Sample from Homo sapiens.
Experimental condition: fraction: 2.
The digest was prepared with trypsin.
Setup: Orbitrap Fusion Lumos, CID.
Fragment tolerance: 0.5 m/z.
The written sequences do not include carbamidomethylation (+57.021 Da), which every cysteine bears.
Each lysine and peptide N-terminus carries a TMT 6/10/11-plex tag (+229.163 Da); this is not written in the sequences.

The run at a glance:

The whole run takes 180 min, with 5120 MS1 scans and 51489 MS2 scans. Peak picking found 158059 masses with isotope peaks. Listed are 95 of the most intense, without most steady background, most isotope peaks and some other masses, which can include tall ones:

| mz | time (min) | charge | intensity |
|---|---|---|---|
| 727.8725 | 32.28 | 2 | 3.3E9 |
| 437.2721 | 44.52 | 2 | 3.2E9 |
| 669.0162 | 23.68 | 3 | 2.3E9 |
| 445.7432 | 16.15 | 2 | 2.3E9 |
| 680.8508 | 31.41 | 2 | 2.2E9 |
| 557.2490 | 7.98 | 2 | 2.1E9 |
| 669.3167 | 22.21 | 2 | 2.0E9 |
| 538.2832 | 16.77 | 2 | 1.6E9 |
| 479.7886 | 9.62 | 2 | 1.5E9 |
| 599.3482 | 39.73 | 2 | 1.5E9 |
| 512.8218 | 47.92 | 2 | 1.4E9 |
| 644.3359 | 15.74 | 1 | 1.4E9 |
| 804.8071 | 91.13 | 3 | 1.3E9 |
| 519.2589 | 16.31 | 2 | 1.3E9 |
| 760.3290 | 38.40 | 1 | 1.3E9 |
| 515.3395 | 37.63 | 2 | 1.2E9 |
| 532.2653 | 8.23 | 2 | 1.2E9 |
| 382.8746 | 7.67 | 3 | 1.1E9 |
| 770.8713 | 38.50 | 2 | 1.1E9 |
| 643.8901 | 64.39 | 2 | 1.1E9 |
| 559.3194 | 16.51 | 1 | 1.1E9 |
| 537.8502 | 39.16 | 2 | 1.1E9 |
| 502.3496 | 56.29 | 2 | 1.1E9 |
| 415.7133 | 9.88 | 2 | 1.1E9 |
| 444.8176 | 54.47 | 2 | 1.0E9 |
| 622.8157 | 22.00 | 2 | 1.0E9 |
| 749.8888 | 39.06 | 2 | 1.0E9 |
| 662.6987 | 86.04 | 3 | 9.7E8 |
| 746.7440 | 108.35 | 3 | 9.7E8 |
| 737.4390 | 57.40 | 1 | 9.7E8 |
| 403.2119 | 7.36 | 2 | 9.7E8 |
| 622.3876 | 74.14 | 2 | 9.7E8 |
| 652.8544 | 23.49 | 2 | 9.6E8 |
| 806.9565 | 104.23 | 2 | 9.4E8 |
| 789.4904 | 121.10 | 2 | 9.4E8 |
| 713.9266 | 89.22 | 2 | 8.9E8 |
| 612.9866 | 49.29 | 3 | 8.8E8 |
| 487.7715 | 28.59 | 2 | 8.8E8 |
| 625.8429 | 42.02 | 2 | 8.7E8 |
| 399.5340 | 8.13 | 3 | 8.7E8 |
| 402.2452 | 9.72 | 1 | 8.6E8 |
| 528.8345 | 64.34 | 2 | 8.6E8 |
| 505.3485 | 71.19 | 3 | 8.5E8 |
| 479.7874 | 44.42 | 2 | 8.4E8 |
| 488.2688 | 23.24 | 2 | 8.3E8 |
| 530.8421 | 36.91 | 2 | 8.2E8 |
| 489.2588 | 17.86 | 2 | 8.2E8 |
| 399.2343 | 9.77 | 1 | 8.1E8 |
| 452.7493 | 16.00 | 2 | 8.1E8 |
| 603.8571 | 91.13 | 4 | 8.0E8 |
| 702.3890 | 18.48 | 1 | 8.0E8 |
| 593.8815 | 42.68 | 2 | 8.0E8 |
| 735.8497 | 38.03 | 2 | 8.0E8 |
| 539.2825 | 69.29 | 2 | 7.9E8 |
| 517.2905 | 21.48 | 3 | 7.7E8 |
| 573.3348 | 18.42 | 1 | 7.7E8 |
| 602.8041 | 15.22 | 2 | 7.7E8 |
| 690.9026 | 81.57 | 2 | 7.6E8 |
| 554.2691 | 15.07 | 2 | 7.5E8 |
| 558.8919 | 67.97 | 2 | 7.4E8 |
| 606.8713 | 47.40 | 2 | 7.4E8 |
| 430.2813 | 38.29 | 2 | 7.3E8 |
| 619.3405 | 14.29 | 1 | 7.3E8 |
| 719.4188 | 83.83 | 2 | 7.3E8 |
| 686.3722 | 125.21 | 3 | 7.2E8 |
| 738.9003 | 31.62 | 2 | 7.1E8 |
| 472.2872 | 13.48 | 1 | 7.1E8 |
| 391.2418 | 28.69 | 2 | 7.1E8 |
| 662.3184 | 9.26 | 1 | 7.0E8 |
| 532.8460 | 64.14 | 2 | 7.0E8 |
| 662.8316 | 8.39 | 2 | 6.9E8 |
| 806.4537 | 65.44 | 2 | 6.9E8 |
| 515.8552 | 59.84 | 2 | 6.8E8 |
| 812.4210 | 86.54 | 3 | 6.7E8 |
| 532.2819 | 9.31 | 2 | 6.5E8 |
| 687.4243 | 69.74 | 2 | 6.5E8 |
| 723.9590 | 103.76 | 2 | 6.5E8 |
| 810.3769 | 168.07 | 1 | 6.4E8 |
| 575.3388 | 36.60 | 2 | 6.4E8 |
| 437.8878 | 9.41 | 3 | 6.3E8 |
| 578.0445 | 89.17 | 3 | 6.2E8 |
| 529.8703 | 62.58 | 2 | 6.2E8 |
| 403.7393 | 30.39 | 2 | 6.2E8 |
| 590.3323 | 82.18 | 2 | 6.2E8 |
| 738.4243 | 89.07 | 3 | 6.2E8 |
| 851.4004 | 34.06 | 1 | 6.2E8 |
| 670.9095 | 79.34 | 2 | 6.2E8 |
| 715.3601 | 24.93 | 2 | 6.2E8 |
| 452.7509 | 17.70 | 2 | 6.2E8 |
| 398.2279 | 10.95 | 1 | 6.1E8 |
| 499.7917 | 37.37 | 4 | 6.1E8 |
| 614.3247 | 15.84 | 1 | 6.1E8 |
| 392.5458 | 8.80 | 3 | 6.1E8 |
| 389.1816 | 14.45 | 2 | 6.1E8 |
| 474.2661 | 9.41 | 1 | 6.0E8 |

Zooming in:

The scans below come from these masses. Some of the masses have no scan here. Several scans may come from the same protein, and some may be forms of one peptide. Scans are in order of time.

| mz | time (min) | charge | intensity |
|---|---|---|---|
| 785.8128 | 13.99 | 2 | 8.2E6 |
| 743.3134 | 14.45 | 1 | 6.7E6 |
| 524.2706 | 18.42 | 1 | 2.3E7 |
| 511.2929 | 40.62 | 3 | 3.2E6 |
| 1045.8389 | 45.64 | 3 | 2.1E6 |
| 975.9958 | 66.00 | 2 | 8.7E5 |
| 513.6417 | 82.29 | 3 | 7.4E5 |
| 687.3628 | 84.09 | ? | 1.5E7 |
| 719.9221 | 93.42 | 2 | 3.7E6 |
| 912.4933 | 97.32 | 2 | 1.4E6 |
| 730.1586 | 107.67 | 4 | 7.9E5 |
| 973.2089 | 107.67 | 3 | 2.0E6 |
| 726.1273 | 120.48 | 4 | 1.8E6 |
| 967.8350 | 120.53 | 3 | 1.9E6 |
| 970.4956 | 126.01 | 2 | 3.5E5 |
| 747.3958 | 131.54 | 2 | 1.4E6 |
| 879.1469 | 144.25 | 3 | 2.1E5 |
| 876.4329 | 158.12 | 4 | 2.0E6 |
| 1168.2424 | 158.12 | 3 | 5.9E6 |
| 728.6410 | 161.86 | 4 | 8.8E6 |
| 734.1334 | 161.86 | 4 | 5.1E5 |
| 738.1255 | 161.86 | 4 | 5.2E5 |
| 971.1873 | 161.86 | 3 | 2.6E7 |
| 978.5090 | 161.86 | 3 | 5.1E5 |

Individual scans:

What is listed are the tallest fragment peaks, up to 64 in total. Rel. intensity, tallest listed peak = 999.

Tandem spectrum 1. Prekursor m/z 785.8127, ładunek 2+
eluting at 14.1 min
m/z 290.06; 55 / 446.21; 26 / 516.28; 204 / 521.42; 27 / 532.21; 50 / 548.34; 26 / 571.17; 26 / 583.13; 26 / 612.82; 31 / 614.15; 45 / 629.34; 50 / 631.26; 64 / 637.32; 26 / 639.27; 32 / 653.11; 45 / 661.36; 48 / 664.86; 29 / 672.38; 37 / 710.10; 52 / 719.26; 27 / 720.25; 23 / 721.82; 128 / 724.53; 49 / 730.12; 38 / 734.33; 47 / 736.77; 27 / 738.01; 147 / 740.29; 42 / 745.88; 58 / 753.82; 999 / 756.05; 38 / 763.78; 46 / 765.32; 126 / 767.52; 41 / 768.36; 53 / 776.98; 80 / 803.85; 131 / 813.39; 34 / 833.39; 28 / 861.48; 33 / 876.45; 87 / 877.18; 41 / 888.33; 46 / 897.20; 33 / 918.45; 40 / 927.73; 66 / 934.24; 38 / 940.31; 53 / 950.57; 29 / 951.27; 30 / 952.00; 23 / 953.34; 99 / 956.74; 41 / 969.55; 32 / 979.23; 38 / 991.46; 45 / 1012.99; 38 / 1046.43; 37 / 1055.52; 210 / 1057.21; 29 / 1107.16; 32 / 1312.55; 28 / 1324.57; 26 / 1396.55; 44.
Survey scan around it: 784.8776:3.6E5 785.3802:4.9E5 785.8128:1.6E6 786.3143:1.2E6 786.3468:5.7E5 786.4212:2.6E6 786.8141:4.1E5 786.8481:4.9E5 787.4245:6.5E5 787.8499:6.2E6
Annotation: y2 = 290.06; y4 = 516.28; y5 = 631.26; b6 = 940.31; b7 = 1055.52; b10 = 1396.55; y5-NH3 = 614.15; prec-H2O²⁺ = 776.98
Suggested sequence: M(+15.99)EGM(+15.99)DDDPEDR
ID confidence: 0.99

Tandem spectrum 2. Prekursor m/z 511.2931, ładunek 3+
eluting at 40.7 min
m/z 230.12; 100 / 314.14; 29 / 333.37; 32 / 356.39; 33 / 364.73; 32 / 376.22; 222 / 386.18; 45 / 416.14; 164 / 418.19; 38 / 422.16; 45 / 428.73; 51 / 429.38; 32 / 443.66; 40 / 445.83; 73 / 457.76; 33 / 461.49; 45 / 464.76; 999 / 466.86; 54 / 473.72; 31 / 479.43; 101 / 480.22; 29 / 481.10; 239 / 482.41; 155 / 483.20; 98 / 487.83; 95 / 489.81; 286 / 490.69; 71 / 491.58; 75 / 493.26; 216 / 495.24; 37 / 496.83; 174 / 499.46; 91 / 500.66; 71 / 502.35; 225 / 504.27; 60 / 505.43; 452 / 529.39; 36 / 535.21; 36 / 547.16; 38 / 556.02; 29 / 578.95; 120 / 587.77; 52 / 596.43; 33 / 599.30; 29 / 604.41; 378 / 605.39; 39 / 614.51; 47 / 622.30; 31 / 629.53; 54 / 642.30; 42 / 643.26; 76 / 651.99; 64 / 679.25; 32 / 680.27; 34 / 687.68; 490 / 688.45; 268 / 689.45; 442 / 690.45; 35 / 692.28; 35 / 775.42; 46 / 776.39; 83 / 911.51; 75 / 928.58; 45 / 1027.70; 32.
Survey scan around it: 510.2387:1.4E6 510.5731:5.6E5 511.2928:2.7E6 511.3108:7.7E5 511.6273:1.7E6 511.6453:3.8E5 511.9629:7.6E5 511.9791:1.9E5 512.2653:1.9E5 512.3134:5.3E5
Annotation: y1 = 376.22; y2 = 505.43; y3 = 604.41; y5 = 776.39; b1 = 386.18; b2 = 499.46; b3 = 596.43; b6 = 928.58; b6²⁺ = 464.76; b7 = 1027.70; b8²⁺ = 578.95; b2-NH3 = 482.41; y3 13C = 605.39
Suggested sequence: RLPCGDVEK
ID confidence: 0.99

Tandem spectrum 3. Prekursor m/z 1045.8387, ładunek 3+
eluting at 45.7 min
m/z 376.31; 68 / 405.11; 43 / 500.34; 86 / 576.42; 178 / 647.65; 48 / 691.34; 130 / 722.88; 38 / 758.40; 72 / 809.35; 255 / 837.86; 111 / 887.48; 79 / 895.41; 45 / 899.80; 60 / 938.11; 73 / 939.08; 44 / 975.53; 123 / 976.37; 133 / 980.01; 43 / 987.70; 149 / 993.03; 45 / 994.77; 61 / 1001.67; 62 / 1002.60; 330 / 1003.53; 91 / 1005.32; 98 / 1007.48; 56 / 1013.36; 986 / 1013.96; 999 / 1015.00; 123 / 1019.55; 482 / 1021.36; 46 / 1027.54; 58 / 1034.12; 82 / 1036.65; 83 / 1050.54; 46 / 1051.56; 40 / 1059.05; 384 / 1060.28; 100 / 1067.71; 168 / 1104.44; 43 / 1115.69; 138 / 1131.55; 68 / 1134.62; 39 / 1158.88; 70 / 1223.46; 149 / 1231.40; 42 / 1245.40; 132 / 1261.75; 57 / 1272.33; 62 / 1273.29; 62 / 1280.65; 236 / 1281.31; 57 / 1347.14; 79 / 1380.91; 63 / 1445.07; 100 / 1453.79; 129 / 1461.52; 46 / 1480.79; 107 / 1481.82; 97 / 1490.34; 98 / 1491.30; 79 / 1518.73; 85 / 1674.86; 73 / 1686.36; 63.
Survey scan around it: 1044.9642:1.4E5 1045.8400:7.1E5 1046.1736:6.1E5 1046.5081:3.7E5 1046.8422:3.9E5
Annotation: y1 = 376.31; y3 = 576.42; y4 = 691.34; y7 = 1019.55; y8 = 1134.62; y12 = 1518.73; y15²⁺ = 1067.71; y20²⁺ = 1347.14; b3 = 500.34; b5 = 758.40; b6 = 887.48; b7 = 1002.60; b8 = 1131.55; b10²⁺ = 809.35; b11 = 1674.86; b11²⁺ = 837.86; b15²⁺ = 1059.05; b17²⁺ = 1158.88; b18²⁺ = 1223.46; b19²⁺ = 1280.65; b21²⁺ = 1380.91; b7 13C = 1003.53
Suggested sequence: NVGEEEDEEKGPTEDAQEDAEK
ID confidence: 0.99

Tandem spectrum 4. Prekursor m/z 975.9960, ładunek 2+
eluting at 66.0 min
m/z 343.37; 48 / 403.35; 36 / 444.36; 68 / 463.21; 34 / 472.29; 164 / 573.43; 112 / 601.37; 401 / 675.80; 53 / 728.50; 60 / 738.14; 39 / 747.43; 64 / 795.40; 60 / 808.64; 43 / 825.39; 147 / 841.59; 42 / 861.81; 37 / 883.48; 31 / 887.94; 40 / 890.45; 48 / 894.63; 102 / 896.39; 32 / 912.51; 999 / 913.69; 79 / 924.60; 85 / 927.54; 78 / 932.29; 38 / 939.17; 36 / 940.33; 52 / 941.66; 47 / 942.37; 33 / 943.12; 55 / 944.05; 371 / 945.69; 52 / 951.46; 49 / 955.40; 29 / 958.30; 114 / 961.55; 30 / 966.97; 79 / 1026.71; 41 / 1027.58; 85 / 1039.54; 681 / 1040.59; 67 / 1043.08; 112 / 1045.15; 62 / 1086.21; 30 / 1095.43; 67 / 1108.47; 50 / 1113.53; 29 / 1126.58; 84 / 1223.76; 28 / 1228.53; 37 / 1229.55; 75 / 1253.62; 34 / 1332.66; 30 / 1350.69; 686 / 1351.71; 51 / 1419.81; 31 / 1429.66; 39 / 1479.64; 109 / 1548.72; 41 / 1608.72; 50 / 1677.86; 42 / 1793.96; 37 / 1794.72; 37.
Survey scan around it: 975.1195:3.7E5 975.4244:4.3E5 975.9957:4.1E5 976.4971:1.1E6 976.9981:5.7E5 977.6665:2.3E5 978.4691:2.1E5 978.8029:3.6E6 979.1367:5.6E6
Annotation: y3 = 403.35; y6 = 728.50; y7 = 825.39; y8 = 912.51; y9 = 1027.58; y11 = 1253.62; y12 = 1350.69; y12²⁺ = 675.80; y13 = 1479.64; y14 = 1608.72; b1 = 343.37; b2 = 472.29; b3 = 601.37; b5 = 795.40; b6 = 924.60; b7 = 1039.54; b8 = 1126.58; b9 = 1223.76; b11 = 1419.81; b12 = 1548.72; b13 = 1677.86; y8-H2O = 894.63; y12-H2O = 1332.66; b8-H2O = 1108.47; a2 = 444.36; a3 = 573.43; y8 13C = 913.69; b7 13C = 1040.59; y12 13C = 1351.71
Suggested sequence: LEEPPEDSPPVEEVR
ID confidence: 0.99

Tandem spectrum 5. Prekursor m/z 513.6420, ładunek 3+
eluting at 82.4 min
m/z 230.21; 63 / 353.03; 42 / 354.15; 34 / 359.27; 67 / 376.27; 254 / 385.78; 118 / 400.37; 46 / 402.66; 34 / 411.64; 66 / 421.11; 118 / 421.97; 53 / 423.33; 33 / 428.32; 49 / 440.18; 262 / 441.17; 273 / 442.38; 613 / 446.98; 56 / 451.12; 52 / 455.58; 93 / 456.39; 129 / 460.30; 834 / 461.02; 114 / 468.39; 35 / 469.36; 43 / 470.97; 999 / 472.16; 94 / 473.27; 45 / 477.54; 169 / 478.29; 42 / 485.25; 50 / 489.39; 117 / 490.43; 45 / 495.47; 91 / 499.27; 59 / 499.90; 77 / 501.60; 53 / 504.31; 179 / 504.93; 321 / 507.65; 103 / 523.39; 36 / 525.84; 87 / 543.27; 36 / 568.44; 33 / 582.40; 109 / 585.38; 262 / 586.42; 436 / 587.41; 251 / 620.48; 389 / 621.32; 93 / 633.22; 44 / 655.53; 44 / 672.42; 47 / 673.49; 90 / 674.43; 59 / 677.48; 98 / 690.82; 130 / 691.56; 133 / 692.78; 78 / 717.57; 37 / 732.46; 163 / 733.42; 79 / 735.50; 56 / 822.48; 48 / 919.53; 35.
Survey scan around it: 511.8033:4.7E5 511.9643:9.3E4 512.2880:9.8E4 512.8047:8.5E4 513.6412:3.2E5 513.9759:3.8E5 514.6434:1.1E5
Annotation: y1 = 376.27; y2 = 489.39; y3 = 620.48; y4 = 735.50; y5 = 822.48; y6²⁺ = 468.39; b4 = 717.57; b6 = 919.53; b6²⁺ = 460.30; b7²⁺ = 525.84; b8²⁺ = 582.40; b3-H2O = 586.42; prec-H2O³⁺ = 507.65; y2 13C = 490.43; y3 13C = 621.32
Suggested sequence: RAFLSDMIK
ID confidence: 0.99

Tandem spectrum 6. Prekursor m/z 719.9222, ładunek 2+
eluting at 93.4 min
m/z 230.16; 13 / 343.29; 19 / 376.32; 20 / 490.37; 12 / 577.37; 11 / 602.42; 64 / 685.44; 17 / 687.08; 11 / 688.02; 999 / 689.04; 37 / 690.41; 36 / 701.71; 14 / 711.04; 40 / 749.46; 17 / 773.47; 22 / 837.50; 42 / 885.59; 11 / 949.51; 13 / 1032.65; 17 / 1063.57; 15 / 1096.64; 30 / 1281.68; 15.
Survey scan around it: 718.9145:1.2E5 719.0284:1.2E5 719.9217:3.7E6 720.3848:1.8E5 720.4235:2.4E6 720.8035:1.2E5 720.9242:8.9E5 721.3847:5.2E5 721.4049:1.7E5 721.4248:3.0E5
Annotation: y1 = 376.32; y3 = 602.42; y7 = 1096.64; b1 = 343.29; b2 = 490.37; b3 = 577.37; b4 = 690.41; b5 = 837.50; b7 = 1063.57; prec-H2O²⁺ = 711.04
Suggested sequence: IFSLM(+15.99)PEK
ID confidence: 0.99

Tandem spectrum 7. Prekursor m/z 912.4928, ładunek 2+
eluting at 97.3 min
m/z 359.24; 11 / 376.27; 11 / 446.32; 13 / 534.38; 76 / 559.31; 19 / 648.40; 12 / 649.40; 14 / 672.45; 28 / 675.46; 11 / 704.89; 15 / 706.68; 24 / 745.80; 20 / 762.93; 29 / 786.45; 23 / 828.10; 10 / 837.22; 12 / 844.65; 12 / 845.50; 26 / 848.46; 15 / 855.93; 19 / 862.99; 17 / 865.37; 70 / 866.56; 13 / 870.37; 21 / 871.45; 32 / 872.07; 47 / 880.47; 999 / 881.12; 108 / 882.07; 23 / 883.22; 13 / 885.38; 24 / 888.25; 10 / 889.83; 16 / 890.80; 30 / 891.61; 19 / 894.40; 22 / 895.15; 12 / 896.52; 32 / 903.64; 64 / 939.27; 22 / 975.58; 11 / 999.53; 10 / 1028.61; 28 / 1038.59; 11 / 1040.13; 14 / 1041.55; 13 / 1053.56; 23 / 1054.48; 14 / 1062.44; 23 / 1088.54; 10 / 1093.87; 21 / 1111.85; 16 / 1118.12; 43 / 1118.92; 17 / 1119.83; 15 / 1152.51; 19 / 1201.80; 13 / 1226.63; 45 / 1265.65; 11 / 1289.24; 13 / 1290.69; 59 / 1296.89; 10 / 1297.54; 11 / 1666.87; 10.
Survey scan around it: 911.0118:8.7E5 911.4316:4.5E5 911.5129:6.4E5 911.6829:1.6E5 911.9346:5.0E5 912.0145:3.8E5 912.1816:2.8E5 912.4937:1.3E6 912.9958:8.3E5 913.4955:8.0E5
Annotation: y1 = 376.27; y3 = 534.38; y4 = 649.40; b4 = 672.45; b5 = 786.45; b7 = 1028.61; b9 = 1290.69; prec-H2O²⁺ = 903.64
Suggested sequence: SELLNELM(+15.99)DSAK
ID confidence: 0.90

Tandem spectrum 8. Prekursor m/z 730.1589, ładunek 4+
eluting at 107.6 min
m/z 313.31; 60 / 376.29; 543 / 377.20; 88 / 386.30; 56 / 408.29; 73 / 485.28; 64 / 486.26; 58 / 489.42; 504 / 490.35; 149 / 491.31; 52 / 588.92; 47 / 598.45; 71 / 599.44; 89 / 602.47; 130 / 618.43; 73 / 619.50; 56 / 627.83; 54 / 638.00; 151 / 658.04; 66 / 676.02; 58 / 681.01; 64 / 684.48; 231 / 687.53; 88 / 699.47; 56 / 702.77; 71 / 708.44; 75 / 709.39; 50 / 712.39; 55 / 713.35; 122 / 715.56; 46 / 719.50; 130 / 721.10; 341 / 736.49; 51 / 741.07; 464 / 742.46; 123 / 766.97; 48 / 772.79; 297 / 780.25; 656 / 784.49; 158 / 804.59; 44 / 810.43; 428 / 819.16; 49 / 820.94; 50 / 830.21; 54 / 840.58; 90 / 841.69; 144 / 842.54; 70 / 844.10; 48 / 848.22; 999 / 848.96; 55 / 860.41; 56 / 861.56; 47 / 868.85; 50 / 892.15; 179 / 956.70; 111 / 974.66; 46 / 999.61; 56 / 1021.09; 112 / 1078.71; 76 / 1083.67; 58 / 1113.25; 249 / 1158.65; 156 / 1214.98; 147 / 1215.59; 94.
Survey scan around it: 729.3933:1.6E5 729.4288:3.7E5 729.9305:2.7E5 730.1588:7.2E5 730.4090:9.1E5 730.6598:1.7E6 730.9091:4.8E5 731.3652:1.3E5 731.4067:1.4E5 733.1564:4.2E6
Annotation: y1 = 376.29; y2 = 489.42; y3 = 602.47; y9²⁺ = 676.02; y10²⁺ = 719.50; b3²⁺ = 408.29; b8²⁺ = 684.48; b9²⁺ = 741.07; b10²⁺ = 784.49; b12²⁺ = 892.15; b13²⁺ = 956.70; b14²⁺ = 1021.09; b15²⁺ = 1078.71; b16²⁺ = 1158.65; b17²⁺ = 1214.98; y1 13C = 377.20; y2 13C = 490.35
Suggested sequence: DLKPENVLLSSQEEDCLIK
ID confidence: 0.99

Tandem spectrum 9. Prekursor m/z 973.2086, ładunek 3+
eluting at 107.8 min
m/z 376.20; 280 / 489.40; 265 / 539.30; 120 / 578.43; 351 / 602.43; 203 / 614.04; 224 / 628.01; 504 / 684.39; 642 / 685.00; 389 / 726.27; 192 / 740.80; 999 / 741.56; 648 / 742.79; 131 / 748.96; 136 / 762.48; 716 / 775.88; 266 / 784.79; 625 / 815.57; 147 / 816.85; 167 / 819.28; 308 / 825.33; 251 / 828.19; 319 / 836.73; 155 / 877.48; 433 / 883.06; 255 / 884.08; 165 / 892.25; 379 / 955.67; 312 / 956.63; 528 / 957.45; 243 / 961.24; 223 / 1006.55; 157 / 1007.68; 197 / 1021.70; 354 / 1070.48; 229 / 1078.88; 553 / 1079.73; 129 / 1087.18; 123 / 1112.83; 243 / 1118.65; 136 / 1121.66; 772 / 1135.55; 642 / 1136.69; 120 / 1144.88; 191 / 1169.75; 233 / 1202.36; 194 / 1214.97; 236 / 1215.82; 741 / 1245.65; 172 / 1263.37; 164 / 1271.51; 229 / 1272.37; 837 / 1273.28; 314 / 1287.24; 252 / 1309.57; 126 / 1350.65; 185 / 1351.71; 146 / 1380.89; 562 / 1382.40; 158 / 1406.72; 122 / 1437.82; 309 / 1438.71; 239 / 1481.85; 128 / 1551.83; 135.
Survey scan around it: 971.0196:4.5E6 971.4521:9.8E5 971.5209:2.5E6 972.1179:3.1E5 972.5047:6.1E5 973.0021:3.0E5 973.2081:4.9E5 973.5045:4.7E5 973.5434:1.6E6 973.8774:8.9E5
The same neutral mass as scan 8, in a different charge state and at about the same time. Shared peaks include scan 8's b10²⁺, b12²⁺, b13²⁺, b15²⁺, b17²⁺, y1, y2 and y3.
Annotation: y1 = 376.20; y2 = 489.40; y3 = 602.43; y4 = 762.48; y5 = 877.48; y6 = 1006.55; y7 = 1135.55; y9 = 1350.65; y10 = 1437.82; y11²⁺ = 775.88; y18²⁺ = 1287.24; b3 = 815.57; b6²⁺ = 578.43; b7²⁺ = 628.01; b8²⁺ = 684.39; b9²⁺ = 740.80; b10²⁺ = 784.79; b11²⁺ = 828.19; b12²⁺ = 892.25; b13²⁺ = 956.63; b15²⁺ = 1078.88; b17²⁺ = 1214.97; y8-H2O = 1245.65; b12-H2O²⁺ = 883.06; y7 13C = 1136.69; y9 13C = 1351.71; y10 13C = 1438.71
Suggested sequence: DLKPENVLLSSQEEDCLIK
ID confidence: 0.99

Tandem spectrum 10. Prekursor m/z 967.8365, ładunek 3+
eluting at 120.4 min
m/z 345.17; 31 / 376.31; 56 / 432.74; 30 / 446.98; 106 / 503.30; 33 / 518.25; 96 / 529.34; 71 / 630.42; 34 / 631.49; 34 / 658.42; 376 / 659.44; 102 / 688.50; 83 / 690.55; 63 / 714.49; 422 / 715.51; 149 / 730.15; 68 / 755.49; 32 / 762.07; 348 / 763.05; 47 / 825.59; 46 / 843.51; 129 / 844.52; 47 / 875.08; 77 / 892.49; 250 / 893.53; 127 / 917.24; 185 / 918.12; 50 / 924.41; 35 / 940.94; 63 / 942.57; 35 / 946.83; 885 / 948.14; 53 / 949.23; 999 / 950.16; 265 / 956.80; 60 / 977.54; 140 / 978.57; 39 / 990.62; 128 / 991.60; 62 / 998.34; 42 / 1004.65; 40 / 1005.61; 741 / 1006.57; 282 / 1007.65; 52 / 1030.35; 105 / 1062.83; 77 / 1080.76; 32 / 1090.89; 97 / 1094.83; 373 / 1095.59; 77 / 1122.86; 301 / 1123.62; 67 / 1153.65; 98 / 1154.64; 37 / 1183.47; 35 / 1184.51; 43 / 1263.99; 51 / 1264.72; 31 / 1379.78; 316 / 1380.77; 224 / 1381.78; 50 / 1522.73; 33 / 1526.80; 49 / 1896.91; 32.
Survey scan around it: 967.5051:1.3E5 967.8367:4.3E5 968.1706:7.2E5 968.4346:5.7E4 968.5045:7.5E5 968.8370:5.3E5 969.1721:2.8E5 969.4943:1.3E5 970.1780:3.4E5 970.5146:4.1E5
Annotation: y1 = 376.31; y4 = 714.49; y5 = 843.51; y6 = 990.62; y7 = 1153.65; y9 = 1379.78; y9²⁺ = 690.55; y10 = 1526.80; y13 = 1896.91; y13²⁺ = 949.23; y16²⁺ = 1122.86; b1 = 345.17; b3 = 529.34; b4 = 658.42; b5 = 755.49; b6 = 892.49; b6²⁺ = 446.98; b7²⁺ = 503.30; b10²⁺ = 688.50; b11 = 1522.73; b11²⁺ = 762.07; b13²⁺ = 875.08; b15²⁺ = 1030.35; b16²⁺ = 1094.83; y5-H2O = 825.59; y8-H2O = 1264.72; a4 = 630.42; a7 = 977.54; b7 or y14²⁺ = 1005.61; b4 13C = 659.44; y4 13C = 715.51; y5 13C = 844.52; b6 13C = 893.53; y6 13C = 991.60; y7 13C = 1154.64; y9 13C = 1380.77
Suggested sequence: DIAEPHIPCLM(+15.99)PEYFEPQIK
ID confidence: 0.99

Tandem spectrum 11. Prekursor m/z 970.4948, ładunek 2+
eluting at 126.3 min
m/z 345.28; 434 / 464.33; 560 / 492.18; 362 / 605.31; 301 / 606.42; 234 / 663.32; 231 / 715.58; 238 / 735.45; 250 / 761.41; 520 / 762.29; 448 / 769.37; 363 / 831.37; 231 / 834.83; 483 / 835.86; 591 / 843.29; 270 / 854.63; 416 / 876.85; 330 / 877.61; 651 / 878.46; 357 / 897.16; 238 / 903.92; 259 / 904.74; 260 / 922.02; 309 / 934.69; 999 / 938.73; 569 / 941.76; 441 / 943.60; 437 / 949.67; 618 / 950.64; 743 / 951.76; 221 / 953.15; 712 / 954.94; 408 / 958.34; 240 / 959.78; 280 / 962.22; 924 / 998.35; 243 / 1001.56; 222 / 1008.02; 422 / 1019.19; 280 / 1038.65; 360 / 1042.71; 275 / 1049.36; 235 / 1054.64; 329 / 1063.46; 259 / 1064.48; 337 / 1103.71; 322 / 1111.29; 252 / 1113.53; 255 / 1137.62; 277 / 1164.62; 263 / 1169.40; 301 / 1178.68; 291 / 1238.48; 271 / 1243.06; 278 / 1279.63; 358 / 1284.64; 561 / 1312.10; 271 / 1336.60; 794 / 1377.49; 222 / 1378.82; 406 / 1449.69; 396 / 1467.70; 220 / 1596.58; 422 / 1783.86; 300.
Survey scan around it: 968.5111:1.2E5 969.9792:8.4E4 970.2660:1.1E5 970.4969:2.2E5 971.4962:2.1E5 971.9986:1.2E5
Annotation: b1 = 345.28; b2 = 492.18; b3 = 605.31; a2 = 464.33; a5 = 735.45; y8 or b6 = 877.61; y9 or b7 = 1063.46
Suggested sequence: DFLGTNWSSSAAWLR
ID confidence: 0.90

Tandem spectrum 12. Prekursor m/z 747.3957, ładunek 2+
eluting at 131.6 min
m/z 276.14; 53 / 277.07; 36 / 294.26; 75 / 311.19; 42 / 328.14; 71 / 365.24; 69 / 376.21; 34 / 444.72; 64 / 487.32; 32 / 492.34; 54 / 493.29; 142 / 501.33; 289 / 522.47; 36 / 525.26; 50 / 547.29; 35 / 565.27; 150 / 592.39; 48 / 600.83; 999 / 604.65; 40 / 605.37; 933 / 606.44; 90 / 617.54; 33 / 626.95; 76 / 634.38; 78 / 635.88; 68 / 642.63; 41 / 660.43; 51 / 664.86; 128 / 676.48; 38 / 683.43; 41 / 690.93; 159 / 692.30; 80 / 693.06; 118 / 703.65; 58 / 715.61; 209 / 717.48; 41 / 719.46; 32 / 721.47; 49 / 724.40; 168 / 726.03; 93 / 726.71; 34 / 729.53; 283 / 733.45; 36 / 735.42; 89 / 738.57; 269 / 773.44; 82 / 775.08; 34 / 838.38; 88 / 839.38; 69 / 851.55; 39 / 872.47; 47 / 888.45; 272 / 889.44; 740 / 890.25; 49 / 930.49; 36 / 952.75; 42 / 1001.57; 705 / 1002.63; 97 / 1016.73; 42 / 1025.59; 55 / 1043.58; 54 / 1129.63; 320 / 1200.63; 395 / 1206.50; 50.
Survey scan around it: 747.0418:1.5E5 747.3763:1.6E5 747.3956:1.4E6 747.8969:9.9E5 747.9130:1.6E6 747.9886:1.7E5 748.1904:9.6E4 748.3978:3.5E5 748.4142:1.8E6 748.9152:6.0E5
Annotation: y2 = 294.26; y3 = 365.24; y4 = 493.29; y6 = 721.47; y8 = 889.44; b2 = 492.34; b3 = 605.37; b5 = 773.44; b6 = 888.45; b7 = 1001.57; b8 = 1129.63; b9 = 1200.63; y2-H2O = 276.14; y8-NH3 = 872.47; prec-H2O²⁺ = 738.57; y8 13C = 890.25
Suggested sequence: DFLPADIQAQF
ID confidence: 0.99

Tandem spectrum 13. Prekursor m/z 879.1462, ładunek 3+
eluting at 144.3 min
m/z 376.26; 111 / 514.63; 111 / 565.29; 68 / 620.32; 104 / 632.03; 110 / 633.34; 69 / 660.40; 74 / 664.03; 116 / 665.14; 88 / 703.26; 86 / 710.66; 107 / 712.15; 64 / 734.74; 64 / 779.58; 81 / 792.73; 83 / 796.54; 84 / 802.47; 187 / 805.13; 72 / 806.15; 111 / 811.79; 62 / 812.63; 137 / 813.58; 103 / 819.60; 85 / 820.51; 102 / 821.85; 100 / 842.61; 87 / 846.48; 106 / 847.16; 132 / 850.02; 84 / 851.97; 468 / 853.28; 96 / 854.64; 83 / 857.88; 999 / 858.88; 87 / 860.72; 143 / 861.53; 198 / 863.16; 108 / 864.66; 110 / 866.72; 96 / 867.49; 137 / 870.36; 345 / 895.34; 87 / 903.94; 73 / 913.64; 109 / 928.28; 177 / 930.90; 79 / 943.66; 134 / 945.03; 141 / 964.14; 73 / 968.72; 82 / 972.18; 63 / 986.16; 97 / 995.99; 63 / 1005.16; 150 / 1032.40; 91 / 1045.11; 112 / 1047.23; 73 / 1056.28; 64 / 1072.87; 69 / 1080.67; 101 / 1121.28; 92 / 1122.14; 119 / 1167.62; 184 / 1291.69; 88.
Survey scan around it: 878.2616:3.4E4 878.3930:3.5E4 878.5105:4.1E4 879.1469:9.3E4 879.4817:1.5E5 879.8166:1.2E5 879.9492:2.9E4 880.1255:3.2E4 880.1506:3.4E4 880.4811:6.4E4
Annotation: y7 = 842.61; y8 = 943.66; y9 = 1080.67; y10 = 1167.62; y14²⁺ = 802.47; b5 = 861.53; b7 = 1032.40; b13²⁺ = 847.16
Suggested sequence: M(+15.99)QMPQGNPLLLSHTLQELLAR
ID confidence: 0.60
Not ruled out: MQM(+15.99)PQGNPLLLSHTLQELLAR [0.30]

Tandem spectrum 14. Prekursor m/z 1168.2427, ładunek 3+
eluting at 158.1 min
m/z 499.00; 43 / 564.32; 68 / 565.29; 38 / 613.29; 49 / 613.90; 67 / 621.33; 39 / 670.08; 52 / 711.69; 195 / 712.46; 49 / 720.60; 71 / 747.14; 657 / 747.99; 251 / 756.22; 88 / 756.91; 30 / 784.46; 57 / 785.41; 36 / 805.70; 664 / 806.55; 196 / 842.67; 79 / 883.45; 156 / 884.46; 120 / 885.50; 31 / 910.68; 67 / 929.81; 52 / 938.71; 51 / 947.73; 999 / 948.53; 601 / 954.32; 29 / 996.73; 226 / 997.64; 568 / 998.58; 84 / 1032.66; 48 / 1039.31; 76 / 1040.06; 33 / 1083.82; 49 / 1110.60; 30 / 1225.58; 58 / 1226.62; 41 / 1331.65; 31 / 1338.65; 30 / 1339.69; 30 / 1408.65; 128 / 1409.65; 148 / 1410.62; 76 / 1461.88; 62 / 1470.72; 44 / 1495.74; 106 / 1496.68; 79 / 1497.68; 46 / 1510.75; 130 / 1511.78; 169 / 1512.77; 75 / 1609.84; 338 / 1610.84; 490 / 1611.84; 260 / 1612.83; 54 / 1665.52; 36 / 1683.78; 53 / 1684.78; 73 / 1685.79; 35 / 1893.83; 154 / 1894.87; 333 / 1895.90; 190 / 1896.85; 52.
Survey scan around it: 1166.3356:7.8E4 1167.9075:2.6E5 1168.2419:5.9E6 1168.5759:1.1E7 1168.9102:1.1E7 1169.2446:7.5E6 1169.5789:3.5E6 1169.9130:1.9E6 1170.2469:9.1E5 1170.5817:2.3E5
Annotation: y4 = 564.32; y11 = 1408.65; y12 = 1495.74; y14 = 1683.78; y14²⁺ = 842.67; y16 = 1893.83; y16²⁺ = 947.73; y18²⁺ = 1032.66; b3 = 621.33; b4 = 784.46; b5 = 883.45; b7 = 1110.60; b8 = 1225.58; b9 = 1338.65; b11 = 1510.75; b12 = 1609.84; b12²⁺ = 805.70; b14²⁺ = 910.68; b6 or y17²⁺ = 996.73; b4 13C = 785.41; b8 13C = 1226.62; b9 13C = 1339.69; y12 13C = 1496.68
Suggested sequence: EFDYVINDLTAVPISTSPEEDSTWEFLR
ID confidence: 0.99

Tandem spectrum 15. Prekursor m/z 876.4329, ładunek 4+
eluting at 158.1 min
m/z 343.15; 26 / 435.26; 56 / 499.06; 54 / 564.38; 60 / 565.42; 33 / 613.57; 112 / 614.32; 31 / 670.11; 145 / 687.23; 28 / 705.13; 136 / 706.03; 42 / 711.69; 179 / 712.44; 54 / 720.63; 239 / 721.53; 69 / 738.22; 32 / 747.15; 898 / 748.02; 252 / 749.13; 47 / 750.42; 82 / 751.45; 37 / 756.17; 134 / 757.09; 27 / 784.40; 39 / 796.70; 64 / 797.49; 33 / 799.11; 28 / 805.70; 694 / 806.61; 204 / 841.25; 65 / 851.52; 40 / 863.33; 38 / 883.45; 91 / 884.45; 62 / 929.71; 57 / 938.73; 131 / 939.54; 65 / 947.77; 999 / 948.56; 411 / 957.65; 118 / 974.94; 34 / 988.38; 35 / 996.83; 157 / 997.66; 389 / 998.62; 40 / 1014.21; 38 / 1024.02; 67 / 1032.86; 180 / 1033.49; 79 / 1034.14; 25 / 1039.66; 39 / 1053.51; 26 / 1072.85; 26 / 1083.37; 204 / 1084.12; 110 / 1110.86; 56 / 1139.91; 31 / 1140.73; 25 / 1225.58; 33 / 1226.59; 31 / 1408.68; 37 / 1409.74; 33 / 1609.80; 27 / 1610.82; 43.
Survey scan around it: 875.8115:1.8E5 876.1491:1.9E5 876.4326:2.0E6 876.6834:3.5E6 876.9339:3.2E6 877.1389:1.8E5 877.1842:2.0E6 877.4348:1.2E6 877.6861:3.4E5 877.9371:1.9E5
Same neutral mass as scan 14, in a different charge state and at about the same time. Recurring here: that scan's b5, b7, b12, b12²⁺, y4, y11, y16²⁺ and y18²⁺.
Annotation: y3 = 435.26; y4 = 564.38; y5 = 750.42; y6 = 851.52; y7 = 938.73; y8 = 1053.51; y11 = 1408.68; y11²⁺ = 705.13; y13²⁺ = 799.11; y16²⁺ = 947.77; y18²⁺ = 1032.86; y19²⁺ = 1083.37; y20²⁺ = 1139.91; b4 = 784.40; b5 = 883.45; b7 = 1110.86; b8²⁺ = 613.57; b9²⁺ = 670.11; b10²⁺ = 720.63; b11²⁺ = 756.17; b12 = 1609.80; b12²⁺ = 805.70; b6 or y17²⁺ = 996.83; y5 13C = 751.45; b5 13C = 884.45; y7 13C = 939.54; y11 13C = 1409.74
Suggested sequence: EFDYVINDLTAVPISTSPEEDSTWEFLR
ID confidence: 0.99

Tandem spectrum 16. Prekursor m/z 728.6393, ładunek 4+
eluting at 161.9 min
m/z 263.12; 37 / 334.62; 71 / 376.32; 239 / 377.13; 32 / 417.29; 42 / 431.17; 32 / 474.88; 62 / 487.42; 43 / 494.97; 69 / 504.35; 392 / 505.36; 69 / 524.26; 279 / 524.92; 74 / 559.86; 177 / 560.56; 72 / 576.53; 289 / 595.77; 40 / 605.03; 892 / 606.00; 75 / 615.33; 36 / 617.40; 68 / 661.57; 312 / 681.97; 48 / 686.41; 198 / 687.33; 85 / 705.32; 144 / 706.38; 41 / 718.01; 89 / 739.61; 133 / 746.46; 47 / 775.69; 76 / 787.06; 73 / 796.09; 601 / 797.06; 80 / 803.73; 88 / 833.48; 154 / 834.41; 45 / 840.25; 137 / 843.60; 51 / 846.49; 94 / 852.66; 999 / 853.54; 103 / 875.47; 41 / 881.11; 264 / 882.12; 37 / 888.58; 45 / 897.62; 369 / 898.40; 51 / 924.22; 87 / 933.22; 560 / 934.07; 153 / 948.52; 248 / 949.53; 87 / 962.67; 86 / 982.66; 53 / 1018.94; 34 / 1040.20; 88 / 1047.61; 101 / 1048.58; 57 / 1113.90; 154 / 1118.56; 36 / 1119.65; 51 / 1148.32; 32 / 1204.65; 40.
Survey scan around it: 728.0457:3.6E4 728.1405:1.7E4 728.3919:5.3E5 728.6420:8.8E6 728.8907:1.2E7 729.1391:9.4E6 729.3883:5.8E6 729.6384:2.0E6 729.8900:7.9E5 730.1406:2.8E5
Annotation: y1 = 376.32; y2 = 504.35; y3 = 617.40; y4 = 746.46; y5 = 875.47; y6²⁺ = 494.97; y7²⁺ = 576.53; y8²⁺ = 605.03; y9²⁺ = 661.57; y10²⁺ = 718.01; y11²⁺ = 775.69; y12²⁺ = 840.25; y13²⁺ = 897.62; y14²⁺ = 933.22; y15²⁺ = 982.66; y16²⁺ = 1040.20; y17²⁺ = 1113.90; b4 = 615.33; b5 = 686.41; b6 = 833.48; b7 = 948.52; b8 = 1047.61; b8²⁺ = 524.26; b9 = 1118.56; b9²⁺ = 559.86; b11²⁺ = 681.97; b12²⁺ = 739.61; b13²⁺ = 796.09; b14²⁺ = 852.66; b15²⁺ = 881.11; b16²⁺ = 962.67; b17²⁺ = 1018.94; b19²⁺ = 1148.32; b20²⁺ = 1204.65; y2-NH3 = 487.42; y13-H2O²⁺ = 888.58; y14-H2O²⁺ = 924.22; b13-H2O²⁺ = 787.06; b14-H2O²⁺ = 843.60; y1 13C = 377.13; y2 13C = 505.36; b5 13C = 687.33; b6 13C = 834.41; b7 13C = 949.53; b8 13C = 1048.58
Suggested sequence: VGQTAFDVADEDILGYLEELQK
ID confidence: 0.99

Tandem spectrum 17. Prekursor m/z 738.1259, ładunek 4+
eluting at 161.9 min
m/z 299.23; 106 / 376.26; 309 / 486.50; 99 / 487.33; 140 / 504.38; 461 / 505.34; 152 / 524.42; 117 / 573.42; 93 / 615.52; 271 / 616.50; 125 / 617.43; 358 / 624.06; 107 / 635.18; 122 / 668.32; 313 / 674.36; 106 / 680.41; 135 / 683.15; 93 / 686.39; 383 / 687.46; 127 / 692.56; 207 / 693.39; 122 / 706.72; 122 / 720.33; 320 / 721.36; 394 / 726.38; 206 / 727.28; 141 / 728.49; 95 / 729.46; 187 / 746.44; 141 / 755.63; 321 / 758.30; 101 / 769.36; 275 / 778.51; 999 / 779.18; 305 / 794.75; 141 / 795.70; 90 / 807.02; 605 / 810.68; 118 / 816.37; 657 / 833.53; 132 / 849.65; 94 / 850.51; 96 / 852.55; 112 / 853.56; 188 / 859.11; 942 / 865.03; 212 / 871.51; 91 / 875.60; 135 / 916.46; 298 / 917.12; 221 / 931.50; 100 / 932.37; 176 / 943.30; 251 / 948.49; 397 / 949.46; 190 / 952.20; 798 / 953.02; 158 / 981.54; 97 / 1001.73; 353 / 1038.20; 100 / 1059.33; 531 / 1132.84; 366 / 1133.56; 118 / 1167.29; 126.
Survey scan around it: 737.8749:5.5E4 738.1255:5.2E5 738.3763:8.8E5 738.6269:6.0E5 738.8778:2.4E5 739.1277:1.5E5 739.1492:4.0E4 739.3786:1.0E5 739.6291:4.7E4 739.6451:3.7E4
Relative to scan 16, this peptide measures about 37.95 Da heavier. The peaks in common include that scan's b5, b6, b7, b14²⁺, y1, y2, y3 and y4. Shifted by that mass, divided by the ion's charge: that scan's b19²⁺ to 1167.29, y8²⁺ to 624.06, y9²⁺ to 680.41, y11²⁺ to 794.75, y12²⁺ to 859.11.
Annotation: y1 = 376.26; y2 = 504.38; y3 = 617.43; y4 = 746.44; y8²⁺ = 624.06; y9²⁺ = 680.41; y11²⁺ = 794.75; y12²⁺ = 859.11; y13²⁺ = 916.46; y14²⁺ = 952.20; y15²⁺ = 1001.73; y16²⁺ = 1059.33; y17²⁺ = 1132.84; b5 = 686.39; b6 = 833.53; b7 = 948.49; b14²⁺ = 852.55; b19²⁺ = 1167.29; y2-NH3 = 487.33; y4-NH3 = 729.46; b7-NH3 = 931.50; y2 13C = 505.34; b5 13C = 687.46; b7 13C = 949.46
Suggested sequence: VGQTAFDVADEDILGYLEELQK + a calcium ion in place of two protons (+37.947 Da) (site open)
ID confidence: 0.90

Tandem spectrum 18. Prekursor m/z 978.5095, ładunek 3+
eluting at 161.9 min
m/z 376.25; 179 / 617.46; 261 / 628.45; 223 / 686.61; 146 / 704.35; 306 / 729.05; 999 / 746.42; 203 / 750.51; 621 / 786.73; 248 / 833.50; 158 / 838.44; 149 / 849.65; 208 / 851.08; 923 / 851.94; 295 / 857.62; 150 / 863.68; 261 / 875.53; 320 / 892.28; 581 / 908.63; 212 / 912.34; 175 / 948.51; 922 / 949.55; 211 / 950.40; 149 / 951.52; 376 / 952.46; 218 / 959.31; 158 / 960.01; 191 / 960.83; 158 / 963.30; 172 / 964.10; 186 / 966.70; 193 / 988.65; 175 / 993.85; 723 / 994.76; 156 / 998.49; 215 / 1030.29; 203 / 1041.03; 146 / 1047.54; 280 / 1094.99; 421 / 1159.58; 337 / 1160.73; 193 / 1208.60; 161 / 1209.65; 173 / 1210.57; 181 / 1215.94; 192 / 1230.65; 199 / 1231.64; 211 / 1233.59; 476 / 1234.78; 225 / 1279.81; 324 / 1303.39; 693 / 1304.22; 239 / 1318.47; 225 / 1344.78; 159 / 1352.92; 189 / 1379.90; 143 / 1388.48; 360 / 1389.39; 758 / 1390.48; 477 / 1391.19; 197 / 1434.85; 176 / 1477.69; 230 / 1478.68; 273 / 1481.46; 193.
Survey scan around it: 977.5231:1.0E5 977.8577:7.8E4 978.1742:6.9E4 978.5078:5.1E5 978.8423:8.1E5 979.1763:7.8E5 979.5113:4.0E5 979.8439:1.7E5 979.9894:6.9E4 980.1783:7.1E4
Relative to scan 16, the neutral mass is about 21.98 Da heavier. Recurring here: scan 16's b6, b7, b8, y1, y3, y4 and y5. Moved by the same mass, divided by the ion's charge: scan 16's b12²⁺ to 750.51, b14²⁺ to 863.68, b15²⁺ to 892.28, b17²⁺ to 1030.29, b20²⁺ to 1215.94.
Annotation: y1 = 376.25; y3 = 617.46; y4 = 746.42; y5 = 875.53; y6 = 988.65; y8 = 1208.60; y10 = 1434.85; y11²⁺ = 786.73; y12²⁺ = 851.08; y13²⁺ = 908.63; y15²⁺ = 993.85; y19²⁺ = 1210.57; y21²⁺ = 1303.39; b6 = 833.50; b7 = 948.51; b8 = 1047.54; b10 = 1233.59; b12²⁺ = 750.51; b14²⁺ = 863.68; b15²⁺ = 892.28; b17²⁺ = 1030.29; b18²⁺ = 1094.99; b20²⁺ = 1215.94; b21²⁺ = 1279.81; b7 13C = 949.55; b10 13C = 1234.78
Suggested sequence: VGQTAFDVADEDILGYLEELQK and a sodium ion in place of a proton (+21.982 Da), position not fixed by the fragments
ID confidence: 0.90

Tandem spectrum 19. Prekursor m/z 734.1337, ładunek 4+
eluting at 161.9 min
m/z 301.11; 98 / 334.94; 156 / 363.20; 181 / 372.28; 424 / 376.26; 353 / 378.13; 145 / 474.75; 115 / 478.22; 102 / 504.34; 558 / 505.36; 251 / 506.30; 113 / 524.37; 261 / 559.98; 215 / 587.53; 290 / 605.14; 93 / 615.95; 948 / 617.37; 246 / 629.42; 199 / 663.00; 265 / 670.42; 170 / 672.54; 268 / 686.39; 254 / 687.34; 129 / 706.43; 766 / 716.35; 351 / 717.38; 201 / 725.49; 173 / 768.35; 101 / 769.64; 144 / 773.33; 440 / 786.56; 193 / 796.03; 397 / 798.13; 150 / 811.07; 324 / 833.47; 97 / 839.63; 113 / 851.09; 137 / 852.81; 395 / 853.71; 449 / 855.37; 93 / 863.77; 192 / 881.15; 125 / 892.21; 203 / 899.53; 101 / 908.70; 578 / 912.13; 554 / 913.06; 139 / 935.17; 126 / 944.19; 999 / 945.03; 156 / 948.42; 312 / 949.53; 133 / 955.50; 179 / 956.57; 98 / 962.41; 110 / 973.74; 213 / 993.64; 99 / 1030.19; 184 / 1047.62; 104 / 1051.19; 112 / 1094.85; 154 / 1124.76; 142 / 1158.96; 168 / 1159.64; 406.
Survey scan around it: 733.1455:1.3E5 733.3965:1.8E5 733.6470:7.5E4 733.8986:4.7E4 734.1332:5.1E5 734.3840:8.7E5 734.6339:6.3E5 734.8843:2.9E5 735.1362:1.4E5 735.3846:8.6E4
The same neutral mass as scan 18, at another charge and at about the same time. A modification may sit on another residue here, which would move the fragments between the two sites. Shared peaks include that scan's b8, b18²⁺, y1, y3, y11²⁺, y12²⁺, y13²⁺ and y15²⁺.
Annotation: y1 = 376.26; y2 = 504.34; y3 = 617.37; y8²⁺ = 615.95; y9²⁺ = 672.54; y11²⁺ = 786.56; y12²⁺ = 851.09; y13²⁺ = 908.70; y14²⁺ = 944.19; y15²⁺ = 993.64; y16²⁺ = 1051.19; y17²⁺ = 1124.76; b5 = 686.39; b6 = 833.47; b7 = 948.42; b8 = 1047.62; b13²⁺ = 796.03; b14²⁺ = 852.81; b15²⁺ = 881.15; b16²⁺ = 962.41; b18²⁺ = 1094.85; b19²⁺ = 1158.96; y2 13C = 505.36; b5 13C = 687.34; b7 13C = 949.53
Suggested sequence: VGQTAFDVADEDILGYLEELQK + a sodium ion in place of a proton (+21.982 Da) (site open)
ID confidence: 0.90

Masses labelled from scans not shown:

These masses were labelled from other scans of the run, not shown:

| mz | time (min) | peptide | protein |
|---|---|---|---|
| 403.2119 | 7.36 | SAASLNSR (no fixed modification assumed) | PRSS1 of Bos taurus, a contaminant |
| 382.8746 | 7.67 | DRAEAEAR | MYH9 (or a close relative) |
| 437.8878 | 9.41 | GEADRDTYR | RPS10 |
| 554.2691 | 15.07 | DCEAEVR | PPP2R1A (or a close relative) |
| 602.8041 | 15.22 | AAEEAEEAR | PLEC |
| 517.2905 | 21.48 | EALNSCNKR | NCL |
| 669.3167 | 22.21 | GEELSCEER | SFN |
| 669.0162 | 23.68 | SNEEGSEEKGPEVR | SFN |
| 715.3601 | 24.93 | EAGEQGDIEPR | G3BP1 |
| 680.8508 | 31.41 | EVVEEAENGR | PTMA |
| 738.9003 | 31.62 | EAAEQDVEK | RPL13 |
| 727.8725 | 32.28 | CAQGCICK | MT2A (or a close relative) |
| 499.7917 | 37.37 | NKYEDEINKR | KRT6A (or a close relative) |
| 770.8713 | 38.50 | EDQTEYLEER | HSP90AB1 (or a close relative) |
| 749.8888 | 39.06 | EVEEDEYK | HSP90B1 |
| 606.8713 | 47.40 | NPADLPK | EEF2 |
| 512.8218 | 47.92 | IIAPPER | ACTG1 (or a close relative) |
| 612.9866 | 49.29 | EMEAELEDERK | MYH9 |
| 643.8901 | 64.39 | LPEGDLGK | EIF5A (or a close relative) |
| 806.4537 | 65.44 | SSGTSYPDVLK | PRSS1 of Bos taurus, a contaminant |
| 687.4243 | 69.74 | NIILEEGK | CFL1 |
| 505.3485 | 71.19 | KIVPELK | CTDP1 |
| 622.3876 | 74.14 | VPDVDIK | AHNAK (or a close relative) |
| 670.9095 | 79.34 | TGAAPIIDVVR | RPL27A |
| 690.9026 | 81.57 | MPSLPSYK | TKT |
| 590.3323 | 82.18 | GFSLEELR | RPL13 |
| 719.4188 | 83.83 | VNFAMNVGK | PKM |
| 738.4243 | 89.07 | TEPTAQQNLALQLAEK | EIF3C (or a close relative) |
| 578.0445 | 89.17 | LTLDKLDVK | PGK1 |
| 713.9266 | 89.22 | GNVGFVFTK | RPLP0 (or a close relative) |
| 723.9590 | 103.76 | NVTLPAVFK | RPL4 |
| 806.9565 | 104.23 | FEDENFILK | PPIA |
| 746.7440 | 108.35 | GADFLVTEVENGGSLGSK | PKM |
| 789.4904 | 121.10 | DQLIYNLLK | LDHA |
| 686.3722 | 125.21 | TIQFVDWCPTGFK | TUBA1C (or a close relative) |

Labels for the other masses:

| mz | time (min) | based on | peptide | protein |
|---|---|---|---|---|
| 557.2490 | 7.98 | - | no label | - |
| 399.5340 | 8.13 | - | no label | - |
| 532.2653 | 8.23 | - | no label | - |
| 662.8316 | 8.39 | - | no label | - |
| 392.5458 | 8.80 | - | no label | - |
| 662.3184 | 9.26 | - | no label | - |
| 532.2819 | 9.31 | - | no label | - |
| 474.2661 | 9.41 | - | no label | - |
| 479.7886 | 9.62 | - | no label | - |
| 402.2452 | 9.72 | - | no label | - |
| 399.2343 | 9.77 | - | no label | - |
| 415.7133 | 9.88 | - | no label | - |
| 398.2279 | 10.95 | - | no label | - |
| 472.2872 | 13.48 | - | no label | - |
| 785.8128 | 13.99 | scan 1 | M(+15.99)EGM(+15.99)DDDPEDR | TJP2 |
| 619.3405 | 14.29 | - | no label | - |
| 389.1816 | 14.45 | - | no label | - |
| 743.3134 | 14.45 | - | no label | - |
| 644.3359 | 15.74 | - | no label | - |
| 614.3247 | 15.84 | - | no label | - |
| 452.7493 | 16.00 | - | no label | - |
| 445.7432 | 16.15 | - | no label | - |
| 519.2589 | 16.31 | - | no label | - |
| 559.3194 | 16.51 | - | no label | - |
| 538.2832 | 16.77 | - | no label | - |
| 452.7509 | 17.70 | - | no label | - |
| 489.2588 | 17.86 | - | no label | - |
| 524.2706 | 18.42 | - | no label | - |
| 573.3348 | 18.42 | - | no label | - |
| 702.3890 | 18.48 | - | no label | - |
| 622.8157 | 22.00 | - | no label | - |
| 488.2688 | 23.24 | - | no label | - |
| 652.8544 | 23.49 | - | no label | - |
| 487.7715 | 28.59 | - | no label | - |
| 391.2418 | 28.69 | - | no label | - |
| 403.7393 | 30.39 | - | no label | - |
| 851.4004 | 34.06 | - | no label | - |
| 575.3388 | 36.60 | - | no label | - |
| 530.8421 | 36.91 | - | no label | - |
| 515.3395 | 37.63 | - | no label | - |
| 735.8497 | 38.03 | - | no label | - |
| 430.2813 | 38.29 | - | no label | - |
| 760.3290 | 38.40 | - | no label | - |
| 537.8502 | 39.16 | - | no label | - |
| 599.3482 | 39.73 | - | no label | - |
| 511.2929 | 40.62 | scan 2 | RLPCGDVEK | CLEC16A |
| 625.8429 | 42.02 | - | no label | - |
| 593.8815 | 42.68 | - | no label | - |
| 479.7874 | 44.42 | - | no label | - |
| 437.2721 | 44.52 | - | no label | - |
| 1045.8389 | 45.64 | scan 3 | NVGEEEDEEKGPTEDAQEDAEK | CLEC16A |
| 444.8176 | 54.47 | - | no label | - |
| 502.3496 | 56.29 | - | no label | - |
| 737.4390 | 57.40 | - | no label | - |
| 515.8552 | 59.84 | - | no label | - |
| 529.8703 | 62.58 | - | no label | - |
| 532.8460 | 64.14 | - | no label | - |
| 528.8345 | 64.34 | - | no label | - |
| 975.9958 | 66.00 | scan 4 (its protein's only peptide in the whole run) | LEEPPEDSPPVEEVR | ELK3 (rests on one peptide) |
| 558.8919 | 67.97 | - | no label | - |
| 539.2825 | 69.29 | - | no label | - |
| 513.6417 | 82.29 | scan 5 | RAFLSDMIK | LRBA |
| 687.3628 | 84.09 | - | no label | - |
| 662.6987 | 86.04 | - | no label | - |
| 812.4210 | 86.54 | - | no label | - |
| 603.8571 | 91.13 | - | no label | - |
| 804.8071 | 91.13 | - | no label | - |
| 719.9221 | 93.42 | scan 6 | IFSLM(+15.99)PEK | PTCD3 |
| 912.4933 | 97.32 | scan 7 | SELLNELM(+15.99)DSAK | PTCD3 |
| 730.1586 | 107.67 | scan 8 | DLKPENVLLSSQEEDCLIK | CHEK2 |
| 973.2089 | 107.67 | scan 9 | DLKPENVLLSSQEEDCLIK | CHEK2 |
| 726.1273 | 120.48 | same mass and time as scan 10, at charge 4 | DIAEPHIPCLM(+15.99)PEYFEPQIK | PTCD3 |
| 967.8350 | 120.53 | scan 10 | DIAEPHIPCLM(+15.99)PEYFEPQIK | PTCD3 |
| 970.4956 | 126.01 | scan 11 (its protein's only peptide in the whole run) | DFLGTNWSSSAAWLR | NUDT22 (rests on one peptide) |
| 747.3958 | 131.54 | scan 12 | DFLPADIQAQF | SNX8 |
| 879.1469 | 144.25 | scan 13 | M(+15.99)QMPQGNPLLLSHTLQELLAR (site uncertain) | SNX8 |
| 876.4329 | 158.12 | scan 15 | EFDYVINDLTAVPISTSPEEDSTWEFLR | SMS |
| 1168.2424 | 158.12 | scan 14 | EFDYVINDLTAVPISTSPEEDSTWEFLR | SMS |
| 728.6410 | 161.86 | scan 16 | VGQTAFDVADEDILGYLEELQK | PPP1R12A |
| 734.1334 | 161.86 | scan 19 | VGQTAFDVADEDILGYLEELQK + a sodium ion in place of a proton (+21.982 Da) (site open) | PPP1R12A |
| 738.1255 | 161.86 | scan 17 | VGQTAFDVADEDILGYLEELQK, carrying a calcium ion in place of two protons (+37.947 Da) at an undetermined site | PPP1R12A |
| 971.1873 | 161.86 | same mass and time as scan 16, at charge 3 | VGQTAFDVADEDILGYLEELQK | PPP1R12A |
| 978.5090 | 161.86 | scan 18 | VGQTAFDVADEDILGYLEELQK plus a sodium ion in place of a proton (+21.982 Da), site not determined | PPP1R12A |
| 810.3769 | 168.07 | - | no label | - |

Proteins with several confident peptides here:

- Scans 2 and 3: 2 peptides of Protein CLEC16A (CLEC16A, Q2KHT3). These scans cover residues 395-416 and 654-662 of its 1053 residues.
- Scans 6, 7 and 10: 3 peptides of Small ribosomal subunit protein mS39 (PTCD3, Q96EY7). These scans cover residues 131-150, 247-254 and 608-619 of its 689 residues.
- Scans 12 and 13: 2 peptides of Sorting nexin-8 (SNX8, Q9Y5X2). These scans cover residues 54-74 and 208-218 of its 465 residues.